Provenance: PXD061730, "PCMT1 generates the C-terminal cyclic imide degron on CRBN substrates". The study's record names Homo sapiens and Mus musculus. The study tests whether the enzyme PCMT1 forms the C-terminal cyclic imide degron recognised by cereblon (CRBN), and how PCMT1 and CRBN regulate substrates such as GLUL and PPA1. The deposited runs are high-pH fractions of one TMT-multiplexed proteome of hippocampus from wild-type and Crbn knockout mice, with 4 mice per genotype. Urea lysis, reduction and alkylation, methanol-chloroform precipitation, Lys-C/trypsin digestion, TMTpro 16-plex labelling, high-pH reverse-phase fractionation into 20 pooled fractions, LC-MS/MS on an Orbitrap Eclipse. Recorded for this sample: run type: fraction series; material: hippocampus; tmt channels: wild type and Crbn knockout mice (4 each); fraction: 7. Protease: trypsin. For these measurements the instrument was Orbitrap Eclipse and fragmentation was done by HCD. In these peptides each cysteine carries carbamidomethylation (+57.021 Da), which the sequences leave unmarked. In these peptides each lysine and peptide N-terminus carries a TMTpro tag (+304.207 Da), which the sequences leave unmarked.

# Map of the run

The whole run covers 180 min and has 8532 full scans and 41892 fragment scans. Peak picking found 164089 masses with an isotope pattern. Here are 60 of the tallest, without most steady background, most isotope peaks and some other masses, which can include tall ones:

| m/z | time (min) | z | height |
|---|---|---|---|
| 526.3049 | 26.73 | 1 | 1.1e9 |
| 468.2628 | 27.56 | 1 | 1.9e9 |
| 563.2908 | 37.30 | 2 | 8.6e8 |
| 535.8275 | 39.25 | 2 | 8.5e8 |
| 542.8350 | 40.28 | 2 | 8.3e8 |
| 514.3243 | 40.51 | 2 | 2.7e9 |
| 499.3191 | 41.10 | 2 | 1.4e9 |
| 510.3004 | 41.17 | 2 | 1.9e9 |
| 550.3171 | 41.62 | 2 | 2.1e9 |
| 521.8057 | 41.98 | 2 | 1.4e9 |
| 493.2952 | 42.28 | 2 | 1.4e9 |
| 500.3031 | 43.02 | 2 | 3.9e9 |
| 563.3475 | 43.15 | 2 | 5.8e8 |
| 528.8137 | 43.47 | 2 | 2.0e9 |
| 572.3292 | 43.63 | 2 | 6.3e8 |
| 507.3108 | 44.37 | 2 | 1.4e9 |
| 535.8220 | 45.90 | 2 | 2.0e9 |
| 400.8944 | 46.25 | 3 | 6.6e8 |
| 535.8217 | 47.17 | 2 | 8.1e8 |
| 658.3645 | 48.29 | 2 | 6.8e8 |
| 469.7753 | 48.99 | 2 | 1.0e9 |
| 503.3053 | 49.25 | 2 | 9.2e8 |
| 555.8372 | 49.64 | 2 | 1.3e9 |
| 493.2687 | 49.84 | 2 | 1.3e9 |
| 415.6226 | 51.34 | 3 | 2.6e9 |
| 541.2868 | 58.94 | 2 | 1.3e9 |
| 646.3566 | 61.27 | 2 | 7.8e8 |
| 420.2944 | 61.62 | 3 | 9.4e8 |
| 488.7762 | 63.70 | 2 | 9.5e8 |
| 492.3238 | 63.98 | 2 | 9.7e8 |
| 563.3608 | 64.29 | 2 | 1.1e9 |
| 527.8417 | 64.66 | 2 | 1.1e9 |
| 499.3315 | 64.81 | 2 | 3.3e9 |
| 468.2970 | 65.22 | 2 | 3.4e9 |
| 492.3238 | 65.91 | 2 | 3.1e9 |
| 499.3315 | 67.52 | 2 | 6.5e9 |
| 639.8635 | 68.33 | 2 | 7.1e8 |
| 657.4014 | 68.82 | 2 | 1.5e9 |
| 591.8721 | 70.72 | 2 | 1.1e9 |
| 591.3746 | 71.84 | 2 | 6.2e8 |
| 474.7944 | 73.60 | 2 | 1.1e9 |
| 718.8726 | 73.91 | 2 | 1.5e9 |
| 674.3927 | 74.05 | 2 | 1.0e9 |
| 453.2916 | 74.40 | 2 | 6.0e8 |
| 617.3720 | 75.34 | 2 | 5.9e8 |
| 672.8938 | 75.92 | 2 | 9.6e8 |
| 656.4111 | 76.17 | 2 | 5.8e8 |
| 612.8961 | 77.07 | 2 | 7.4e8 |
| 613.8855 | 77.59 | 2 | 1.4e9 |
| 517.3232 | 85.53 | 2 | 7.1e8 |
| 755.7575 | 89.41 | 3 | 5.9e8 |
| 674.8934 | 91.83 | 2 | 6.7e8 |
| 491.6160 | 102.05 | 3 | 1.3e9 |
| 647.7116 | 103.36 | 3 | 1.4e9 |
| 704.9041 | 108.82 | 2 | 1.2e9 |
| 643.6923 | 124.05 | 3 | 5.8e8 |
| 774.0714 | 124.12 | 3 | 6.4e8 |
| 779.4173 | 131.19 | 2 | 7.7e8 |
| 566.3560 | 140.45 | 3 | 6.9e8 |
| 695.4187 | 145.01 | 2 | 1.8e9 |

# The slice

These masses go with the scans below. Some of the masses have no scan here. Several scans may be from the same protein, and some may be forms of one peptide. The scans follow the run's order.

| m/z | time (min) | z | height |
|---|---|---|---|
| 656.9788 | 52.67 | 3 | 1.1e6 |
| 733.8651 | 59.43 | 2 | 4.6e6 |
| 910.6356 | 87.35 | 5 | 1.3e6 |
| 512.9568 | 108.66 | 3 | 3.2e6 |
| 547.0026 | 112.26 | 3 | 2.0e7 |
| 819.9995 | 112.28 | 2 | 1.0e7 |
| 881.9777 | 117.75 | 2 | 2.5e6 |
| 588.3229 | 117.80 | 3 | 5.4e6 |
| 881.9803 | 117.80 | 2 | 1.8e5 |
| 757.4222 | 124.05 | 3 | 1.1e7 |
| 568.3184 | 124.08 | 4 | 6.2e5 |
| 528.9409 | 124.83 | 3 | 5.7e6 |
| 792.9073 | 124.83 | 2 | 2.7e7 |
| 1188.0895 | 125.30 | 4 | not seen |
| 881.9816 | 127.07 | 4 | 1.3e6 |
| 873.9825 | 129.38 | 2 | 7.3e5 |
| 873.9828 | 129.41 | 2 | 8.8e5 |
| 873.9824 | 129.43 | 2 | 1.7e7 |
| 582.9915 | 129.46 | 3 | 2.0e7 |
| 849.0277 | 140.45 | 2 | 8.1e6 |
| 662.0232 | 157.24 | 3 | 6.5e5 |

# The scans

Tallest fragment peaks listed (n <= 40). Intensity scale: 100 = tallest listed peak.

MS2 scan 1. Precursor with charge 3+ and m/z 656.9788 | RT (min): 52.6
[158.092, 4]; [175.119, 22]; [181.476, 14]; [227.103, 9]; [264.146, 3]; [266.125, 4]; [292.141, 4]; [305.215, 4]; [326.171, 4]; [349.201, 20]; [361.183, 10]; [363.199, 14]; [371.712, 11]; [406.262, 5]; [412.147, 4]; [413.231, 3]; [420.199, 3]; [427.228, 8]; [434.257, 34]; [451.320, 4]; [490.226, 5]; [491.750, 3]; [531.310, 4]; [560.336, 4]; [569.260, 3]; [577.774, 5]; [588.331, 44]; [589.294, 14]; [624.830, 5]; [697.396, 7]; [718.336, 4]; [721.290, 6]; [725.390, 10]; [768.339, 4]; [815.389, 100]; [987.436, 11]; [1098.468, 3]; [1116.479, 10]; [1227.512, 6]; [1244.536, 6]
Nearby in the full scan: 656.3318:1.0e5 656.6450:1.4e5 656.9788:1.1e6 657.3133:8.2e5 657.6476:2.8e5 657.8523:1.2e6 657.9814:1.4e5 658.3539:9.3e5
Proposed sequence: EPGHQEGDPEVEADR, high, 99%
Matched peaks: 158.092 [y1-NH3], 175.119 [y1], 227.103 [internal PE], 266.125 [internal HQ], 292.141 [internal PGH], 305.215 [whole tag], 326.171 [internal PEV], 361.183 [y3], 363.199 [b4++], 406.262 [a1], 420.199 [internal PGHQ], 427.228 [b5++], 434.257 [b1], 490.226 [y4], 491.750 [b6++], 531.310 [b2], 560.336 [a3], 569.260 [b8-NH3++], 577.774 [b8++], 588.331 [b3], 589.294 [y5], 697.396 [a4], 718.336 [y6], 725.390 [b4], 768.339 [y14++], 815.389 [y7], 987.436 [y9], 1098.468 [y10-H2O], 1116.479 [y10], 1227.512 [y11-NH3], 1244.536 [y11]

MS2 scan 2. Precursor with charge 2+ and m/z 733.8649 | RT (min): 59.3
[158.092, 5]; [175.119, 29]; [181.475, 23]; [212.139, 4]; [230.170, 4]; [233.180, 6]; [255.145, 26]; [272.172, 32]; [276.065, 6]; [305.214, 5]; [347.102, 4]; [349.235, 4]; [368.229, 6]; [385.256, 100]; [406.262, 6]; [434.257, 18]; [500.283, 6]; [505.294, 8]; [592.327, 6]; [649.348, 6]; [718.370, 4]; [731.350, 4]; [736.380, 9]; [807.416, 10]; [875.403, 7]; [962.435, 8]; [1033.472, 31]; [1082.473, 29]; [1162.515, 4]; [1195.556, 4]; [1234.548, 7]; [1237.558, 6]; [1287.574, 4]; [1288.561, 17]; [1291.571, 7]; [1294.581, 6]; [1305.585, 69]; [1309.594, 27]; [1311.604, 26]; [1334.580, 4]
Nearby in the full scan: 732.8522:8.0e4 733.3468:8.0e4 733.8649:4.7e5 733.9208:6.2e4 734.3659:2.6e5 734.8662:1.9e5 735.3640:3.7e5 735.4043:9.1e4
Proposed sequence: EASGSACDLPR, high, 99%
Matched peaks: 158.092 [y1-NH3], 175.119 [y1], 255.145 [y2-NH3], 272.172 [y2], 276.065 [internal CD], 305.214 [whole tag], 347.102 [internal ACD], 368.229 [y3-NH3], 385.256 [y3], 406.262 [a1], 434.257 [b1], 500.283 [y4], 505.294 [b2], 592.327 [b3], 649.348 [b4], 718.370 [b5-H2O], 731.350 [y6], 736.380 [b5], 807.416 [b6], 875.403 [y8], 962.435 [y9], 1033.472 [y10], 1082.473 [b8], 1195.556 [b9]

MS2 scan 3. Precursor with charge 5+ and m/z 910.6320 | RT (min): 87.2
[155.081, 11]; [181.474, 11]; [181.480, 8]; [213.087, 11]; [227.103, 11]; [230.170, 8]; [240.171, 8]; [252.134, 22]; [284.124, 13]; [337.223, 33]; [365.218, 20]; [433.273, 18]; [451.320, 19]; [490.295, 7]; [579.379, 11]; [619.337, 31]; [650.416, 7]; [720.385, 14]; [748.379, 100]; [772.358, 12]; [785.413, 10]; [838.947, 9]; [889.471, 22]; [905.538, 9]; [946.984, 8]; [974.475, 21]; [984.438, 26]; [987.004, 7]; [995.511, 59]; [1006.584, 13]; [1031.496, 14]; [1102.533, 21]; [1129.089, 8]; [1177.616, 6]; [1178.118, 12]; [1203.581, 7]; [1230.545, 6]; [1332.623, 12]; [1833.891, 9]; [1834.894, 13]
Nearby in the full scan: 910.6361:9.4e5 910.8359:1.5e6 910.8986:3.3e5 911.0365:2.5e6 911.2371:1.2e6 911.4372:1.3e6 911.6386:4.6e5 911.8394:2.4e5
Proposed sequence: QGEEPEGATESTGNQESCPPGIPDTGSASRPDTPGTAQK, high, 99%
Matched peaks: 155.081 [internal PG], 213.087 [internal PD], 227.103 [internal EP], 252.134 [internal PPG], 284.124 [internal PEG], 365.218 [internal PPGI], 433.273 [b1], 451.320 [y1], 490.295 [b2], 579.379 [y2], 619.337 [b3], 650.416 [y3], 720.385 [a4], 748.379 [b4], 785.413 [y21+++], 838.947 [y14++], 889.471 [y15++], 905.538 [y6], 946.984 [y16++], 974.475 [b6], 987.004 [y17-NH3++], 995.511 [y17++], 1006.584 [y7], 1031.496 [b7], 1102.533 [b8], 1129.089 [y20++], 1177.616 [y21++], 1178.118 [y21++ iso1], 1203.581 [b9], 1332.623 [b10]

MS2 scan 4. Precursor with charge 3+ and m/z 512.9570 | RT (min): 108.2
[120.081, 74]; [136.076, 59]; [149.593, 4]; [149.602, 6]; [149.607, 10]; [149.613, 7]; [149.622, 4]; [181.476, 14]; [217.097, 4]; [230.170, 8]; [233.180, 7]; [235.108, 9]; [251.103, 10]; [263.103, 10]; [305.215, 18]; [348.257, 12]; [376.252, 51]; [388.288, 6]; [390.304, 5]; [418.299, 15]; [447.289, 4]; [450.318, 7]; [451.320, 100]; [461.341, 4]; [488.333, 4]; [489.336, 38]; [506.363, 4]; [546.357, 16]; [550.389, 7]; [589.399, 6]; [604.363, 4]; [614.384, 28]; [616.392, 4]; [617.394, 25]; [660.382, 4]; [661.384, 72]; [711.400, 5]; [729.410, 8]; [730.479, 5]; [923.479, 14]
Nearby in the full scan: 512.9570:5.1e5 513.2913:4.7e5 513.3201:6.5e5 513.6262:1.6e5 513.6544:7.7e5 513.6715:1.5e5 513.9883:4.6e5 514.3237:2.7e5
Proposed sequence: ALGDFDYK, high, 99%
Matched peaks: 120.081 [imm. F], 136.076 [imm. Y], 235.108 [internal DF-CO], 263.103 [internal DF], 305.215 [whole tag], 348.257 [a1], 376.252 [b1], 451.320 [y1], 461.341 [a2], 489.336 [b2], 546.357 [b3], 614.384 [y2], 661.384 [b4], 711.400 [y3-H2O], 729.410 [y3], 923.479 [b6]

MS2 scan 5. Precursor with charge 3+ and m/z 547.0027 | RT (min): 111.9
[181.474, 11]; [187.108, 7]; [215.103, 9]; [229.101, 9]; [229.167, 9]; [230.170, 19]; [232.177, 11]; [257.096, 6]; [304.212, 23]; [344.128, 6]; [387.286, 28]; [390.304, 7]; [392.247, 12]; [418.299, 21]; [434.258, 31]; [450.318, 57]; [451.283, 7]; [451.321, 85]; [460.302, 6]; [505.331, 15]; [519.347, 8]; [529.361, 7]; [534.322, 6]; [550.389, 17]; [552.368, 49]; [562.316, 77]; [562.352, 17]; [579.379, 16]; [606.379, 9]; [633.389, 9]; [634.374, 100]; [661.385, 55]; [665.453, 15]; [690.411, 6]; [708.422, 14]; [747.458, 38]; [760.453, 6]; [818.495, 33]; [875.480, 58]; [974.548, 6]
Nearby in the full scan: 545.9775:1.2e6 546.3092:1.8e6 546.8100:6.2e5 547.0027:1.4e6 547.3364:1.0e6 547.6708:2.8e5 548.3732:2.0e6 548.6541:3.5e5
Proposed sequence: EQVVDVLTK, high, 99%
Matched peaks: 187.108 [internal VD-CO], 215.103 [internal VD], 434.258 [b1], 451.321 [y1], 534.322 [a2], 552.368 [y2], 562.316 [b2], 633.389 [a3], 661.385 [b3], 665.453 [y3], 760.453 [b4], 875.480 [b5], 974.548 [b6]
Probably mixed in: SLEIAIEQK, 3+, precursor 547.00. Ions: 505.331 [b2], 579.379 [y2], 634.374 [b3], 708.422 [y3], 747.458 [b4], 818.495 [b5]

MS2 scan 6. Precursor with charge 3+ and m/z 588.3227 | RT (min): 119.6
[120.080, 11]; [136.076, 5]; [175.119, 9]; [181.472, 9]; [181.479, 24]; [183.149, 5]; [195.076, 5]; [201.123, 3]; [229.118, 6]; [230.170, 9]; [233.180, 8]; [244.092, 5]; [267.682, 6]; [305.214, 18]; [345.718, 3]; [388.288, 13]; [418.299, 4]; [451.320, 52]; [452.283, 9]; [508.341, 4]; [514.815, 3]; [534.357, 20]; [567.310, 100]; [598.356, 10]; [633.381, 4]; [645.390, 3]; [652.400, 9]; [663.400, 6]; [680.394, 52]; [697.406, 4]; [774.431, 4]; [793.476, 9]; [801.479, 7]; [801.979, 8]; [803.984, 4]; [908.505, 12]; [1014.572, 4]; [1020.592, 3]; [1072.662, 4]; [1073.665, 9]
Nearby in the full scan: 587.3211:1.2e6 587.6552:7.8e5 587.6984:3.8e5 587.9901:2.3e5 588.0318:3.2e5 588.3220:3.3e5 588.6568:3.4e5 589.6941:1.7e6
Proposed sequence: FDILDQEM(+15.99)K, high, 99%
Matched peaks: 120.080 [imm. F], 201.123 [internal DI-CO], 229.118 [internal DI], 244.092 [internal DQ], 305.214 [whole tag], 451.320 [y1], 452.283 [b1], 534.357 [y2-CH4SO], 567.310 [b2], 598.356 [y2], 652.400 [a3], 663.400 [y3-CH4SO], 680.394 [b3], 793.476 [b4], 908.505 [b5]

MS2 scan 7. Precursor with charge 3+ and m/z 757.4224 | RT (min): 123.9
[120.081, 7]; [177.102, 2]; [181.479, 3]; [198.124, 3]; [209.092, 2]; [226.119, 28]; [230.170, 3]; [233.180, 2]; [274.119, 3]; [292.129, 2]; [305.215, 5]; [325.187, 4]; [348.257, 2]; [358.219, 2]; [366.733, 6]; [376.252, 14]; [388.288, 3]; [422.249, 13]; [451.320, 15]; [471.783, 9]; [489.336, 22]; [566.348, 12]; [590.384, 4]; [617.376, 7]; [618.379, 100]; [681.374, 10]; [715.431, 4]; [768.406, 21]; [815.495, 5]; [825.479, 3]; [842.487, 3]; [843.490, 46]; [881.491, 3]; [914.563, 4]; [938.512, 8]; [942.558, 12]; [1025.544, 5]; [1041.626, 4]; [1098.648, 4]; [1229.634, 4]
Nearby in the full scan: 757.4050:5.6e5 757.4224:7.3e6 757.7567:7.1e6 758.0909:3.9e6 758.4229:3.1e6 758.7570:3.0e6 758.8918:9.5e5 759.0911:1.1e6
Proposed sequence: AIEPQVVGFSGLSDDK, high, 99%
Matched peaks: 120.081 [imm. F], 198.124 [internal PQ-CO], 226.119 [internal PQ], 274.119 [internal GFS-H2O], 292.129 [internal GFS], 305.215 [whole tag], 325.187 [internal PQV], 348.257 [a1], 376.252 [b1], 451.320 [y1], 489.336 [b2], 566.348 [y2], 590.384 [a3], 618.379 [b3], 681.374 [y3], 715.431 [b4], 768.406 [y4], 815.495 [a5], 825.479 [b5-H2O], 843.490 [b5], 881.491 [y5], 914.563 [a6], 938.512 [y6], 942.558 [b6], 1025.544 [y7], 1041.626 [b7], 1098.648 [b8], 1229.634 [y9]

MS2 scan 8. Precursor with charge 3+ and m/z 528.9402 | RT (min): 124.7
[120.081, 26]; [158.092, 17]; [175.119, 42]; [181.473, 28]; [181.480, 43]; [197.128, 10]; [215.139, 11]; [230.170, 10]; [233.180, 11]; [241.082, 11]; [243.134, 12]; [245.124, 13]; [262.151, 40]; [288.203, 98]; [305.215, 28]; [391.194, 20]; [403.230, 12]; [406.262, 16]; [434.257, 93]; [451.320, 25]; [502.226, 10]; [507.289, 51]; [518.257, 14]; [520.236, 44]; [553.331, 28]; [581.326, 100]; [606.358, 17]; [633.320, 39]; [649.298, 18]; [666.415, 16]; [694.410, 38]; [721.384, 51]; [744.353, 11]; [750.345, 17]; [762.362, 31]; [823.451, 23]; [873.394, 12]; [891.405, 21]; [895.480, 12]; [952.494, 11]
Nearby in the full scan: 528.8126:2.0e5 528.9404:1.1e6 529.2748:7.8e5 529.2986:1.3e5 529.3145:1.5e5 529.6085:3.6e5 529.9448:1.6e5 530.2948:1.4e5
Proposed sequence: EFLEELEESR, high, 99%
Matched peaks: 120.081 [imm. F], 158.092 [y1-NH3], 175.119 [y1], 215.139 [internal LE-CO], 243.134 [internal LE], 245.124 [y2-NH3], 262.151 [y2], 305.215 [whole tag], 391.194 [y3], 406.262 [a1], 434.257 [b1], 502.226 [y4-H2O], 520.236 [y4], 553.331 [a2], 581.326 [b2], 633.320 [y5], 666.415 [a3], 694.410 [b3], 744.353 [y6-H2O], 762.362 [y6], 823.451 [b4], 873.394 [y7-H2O], 891.405 [y7], 952.494 [b5]

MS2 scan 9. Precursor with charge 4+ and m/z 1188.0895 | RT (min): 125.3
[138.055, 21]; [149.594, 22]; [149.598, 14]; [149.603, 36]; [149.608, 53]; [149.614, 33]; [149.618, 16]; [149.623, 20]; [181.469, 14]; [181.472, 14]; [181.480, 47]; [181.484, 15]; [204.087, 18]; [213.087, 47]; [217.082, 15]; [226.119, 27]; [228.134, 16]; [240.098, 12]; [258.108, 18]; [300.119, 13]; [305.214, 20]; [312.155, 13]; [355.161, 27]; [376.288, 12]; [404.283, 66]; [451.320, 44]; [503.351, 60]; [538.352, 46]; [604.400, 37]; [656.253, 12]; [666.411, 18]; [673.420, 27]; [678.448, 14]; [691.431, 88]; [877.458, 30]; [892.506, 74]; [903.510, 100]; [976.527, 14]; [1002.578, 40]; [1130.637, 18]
Proposed sequence: VVTSPDVQTSEAQPQEGEDGLGSANLVEQLDTEEPEQSK, fairly high, 90%
Matched peaks: 213.087 [internal PD], 217.082 [internal SE], 226.119 [internal QP], 228.134 [internal VQ], 240.098 [internal QE-H2O], 258.108 [internal QE], 300.119 [internal SPD], 305.214 [whole tag], 312.155 [internal PDV], 355.161 [internal PQE], 376.288 [a1], 404.283 [b1], 451.320 [y1], 503.351 [b2], 538.352 [y2], 604.400 [b3], 656.253 [internal PQEGED], 666.411 [y3], 673.420 [b4-H2O], 691.431 [b4], 892.506 [y5], 903.510 [b6], 1002.578 [b7], 1130.637 [b8]

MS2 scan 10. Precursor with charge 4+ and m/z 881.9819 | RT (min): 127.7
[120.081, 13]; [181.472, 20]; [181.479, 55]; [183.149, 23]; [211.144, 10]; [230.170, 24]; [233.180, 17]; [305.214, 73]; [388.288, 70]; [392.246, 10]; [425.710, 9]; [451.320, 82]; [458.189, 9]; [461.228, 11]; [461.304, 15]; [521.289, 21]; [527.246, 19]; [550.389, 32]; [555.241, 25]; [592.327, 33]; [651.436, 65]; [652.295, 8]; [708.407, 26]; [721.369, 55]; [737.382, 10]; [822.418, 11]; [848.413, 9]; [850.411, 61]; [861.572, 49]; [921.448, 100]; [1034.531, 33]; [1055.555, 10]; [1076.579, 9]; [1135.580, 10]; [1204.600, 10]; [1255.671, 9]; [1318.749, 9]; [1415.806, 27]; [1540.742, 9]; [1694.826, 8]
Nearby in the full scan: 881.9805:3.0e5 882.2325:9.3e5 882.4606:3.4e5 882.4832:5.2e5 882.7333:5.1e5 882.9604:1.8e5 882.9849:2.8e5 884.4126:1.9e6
Proposed sequence: SEAEEAITSFNGHKPPGSSEPITVK, high, 99%
Matched peaks: 120.081 [imm. F], 183.149 [internal PI-CO], 211.144 [internal PI], 305.214 [whole tag], 392.246 [b1], 451.320 [y1], 458.189 [internal PGSSE], 521.289 [b2], 550.389 [y2], 555.241 [internal PPGSSE], 592.327 [b3], 651.436 [y3], 708.407 [y11++], 721.369 [b4], 822.418 [a5], 850.411 [b5], 861.572 [y5], 921.448 [b6], 1034.531 [b7], 1055.555 [b14++], 1135.580 [b8], 1204.600 [b9-H2O], 1318.749 [y10], 1415.806 [y11], 1540.742 [b12]

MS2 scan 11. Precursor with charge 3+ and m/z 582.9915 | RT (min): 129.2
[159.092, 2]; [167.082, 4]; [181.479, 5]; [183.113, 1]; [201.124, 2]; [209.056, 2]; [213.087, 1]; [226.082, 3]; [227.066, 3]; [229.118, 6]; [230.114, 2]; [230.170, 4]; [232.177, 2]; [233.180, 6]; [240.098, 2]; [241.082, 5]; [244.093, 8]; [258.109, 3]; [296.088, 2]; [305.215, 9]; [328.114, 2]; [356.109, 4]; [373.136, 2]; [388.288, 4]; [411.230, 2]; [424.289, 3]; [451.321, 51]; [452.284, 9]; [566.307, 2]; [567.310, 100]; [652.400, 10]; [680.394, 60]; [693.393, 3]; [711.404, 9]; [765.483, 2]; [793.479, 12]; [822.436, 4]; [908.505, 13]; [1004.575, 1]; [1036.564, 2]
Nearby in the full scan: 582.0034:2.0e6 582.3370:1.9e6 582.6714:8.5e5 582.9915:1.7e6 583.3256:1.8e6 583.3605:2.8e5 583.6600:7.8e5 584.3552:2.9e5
Against scan 6, the neutral mass is about 15.99 Da lighter. Shared peaks include scan 6's b1, b2, b3, b4, b5 and y1.
Proposed sequence: FDILDQEMK, high, 99%
Matched peaks: 201.124 [internal DI-CO], 229.118 [internal DI], 230.114 [internal QE-CO], 240.098 [internal QE-H2O], 244.093 [internal DQ], 258.109 [internal QE], 305.215 [whole tag], 373.136 [internal DQE], 411.230 [y4-H2O++], 424.289 [a1], 451.321 [y1], 452.284 [b1], 567.310 [b2], 652.400 [a3], 680.394 [b3], 693.393 [y3-H2O], 711.404 [y3], 765.483 [a4], 793.479 [b4], 822.436 [y4-NH3], 908.505 [b5], 1036.564 [b6]

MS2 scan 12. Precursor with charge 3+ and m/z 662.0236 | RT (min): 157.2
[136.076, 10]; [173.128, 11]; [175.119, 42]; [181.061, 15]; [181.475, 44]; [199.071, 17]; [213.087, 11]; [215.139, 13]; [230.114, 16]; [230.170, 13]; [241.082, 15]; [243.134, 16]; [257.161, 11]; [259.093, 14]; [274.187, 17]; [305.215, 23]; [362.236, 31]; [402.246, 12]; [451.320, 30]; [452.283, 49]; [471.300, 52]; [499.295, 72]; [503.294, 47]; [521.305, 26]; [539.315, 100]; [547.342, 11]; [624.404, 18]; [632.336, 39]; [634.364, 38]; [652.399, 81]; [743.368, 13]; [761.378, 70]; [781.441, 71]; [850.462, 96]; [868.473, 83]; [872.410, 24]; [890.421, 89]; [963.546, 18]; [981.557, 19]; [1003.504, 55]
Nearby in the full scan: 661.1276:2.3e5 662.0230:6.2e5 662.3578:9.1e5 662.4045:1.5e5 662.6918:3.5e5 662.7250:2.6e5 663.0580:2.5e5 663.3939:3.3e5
Proposed sequence: FSIESLLEEETQVR, high, 99%
Matched peaks: 175.119 [y1], 215.139 [internal IE-CO], 230.114 [internal TQ], 241.082 [internal EE-H2O], 243.134 [internal IE], 257.161 [y2-NH3], 259.093 [internal EE], 274.187 [y2], 305.215 [whole tag], 402.246 [y3], 452.283 [b1], 503.294 [y4], 521.305 [b2-H2O], 539.315 [b2], 624.404 [a3], 632.336 [y5], 652.399 [b3], 743.368 [y6-H2O], 761.378 [y6], 781.441 [b4], 850.462 [b5-H2O], 868.473 [b5], 872.410 [y7-H2O], 890.421 [y7], 963.546 [b6-H2O], 981.557 [b6], 1003.504 [y8]

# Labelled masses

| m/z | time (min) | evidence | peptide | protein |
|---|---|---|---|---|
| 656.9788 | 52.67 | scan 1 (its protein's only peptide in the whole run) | EPGHQEGDPEVEADR | Golim4 (rests on one peptide) |
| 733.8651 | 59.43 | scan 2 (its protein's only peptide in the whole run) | EASGSACDLPR | Ado (rests on one peptide) |
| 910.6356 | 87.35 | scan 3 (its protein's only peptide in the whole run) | QGEEPEGATESTGNQESCPPGIPDTGSASRPDTPGTAQK | Ppp1r1a (rests on one peptide) |
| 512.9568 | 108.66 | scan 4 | ALGDFDYK | Ppm1a |
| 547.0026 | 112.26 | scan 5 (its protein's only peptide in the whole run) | EQVVDVLTK | Nudt12 (rests on one peptide) |
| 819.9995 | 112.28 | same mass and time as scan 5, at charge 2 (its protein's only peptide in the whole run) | EQVVDVLTK | Nudt12 (rests on one peptide) |
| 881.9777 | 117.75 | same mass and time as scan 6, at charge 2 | FDILDQEM(+15.99)K | Sptb |
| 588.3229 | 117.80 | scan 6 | FDILDQEM(+15.99)K | Sptb |
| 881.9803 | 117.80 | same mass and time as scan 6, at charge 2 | FDILDQEM(+15.99)K | Sptb |
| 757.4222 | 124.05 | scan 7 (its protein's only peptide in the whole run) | AIEPQVVGFSGLSDDK | Bag5 (rests on one peptide) |
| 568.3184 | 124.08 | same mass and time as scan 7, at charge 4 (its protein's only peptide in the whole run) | AIEPQVVGFSGLSDDK | Bag5 (rests on one peptide) |
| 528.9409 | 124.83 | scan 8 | EFLEELEESR | Sptb |
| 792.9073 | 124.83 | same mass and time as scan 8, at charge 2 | EFLEELEESR | Sptb |
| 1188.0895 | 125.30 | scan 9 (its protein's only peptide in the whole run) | VVTSPDVQTSEAQPQEGEDGLGSANLVEQLDTEEPEQSK | Mrps27 (rests on one peptide) |
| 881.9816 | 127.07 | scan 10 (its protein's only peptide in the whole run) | SEAEEAITSFNGHKPPGSSEPITVK | Elavl1 (rests on one peptide) |
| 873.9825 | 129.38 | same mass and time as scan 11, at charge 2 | FDILDQEMK | Sptb |
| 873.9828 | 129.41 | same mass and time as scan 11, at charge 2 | FDILDQEMK | Sptb |
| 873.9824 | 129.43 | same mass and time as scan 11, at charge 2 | FDILDQEMK | Sptb |
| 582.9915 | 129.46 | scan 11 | FDILDQEMK | Sptb |
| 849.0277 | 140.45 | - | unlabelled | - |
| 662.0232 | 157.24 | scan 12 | FSIESLLEEETQVR | Sorbs2 |

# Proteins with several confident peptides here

- Scans 6, 8 and 11: 2 peptides of Spectrin beta chain, erythrocytic (Sptb, P15508). These scans cover residues 779-788 and 882-890 of its 2128 residues.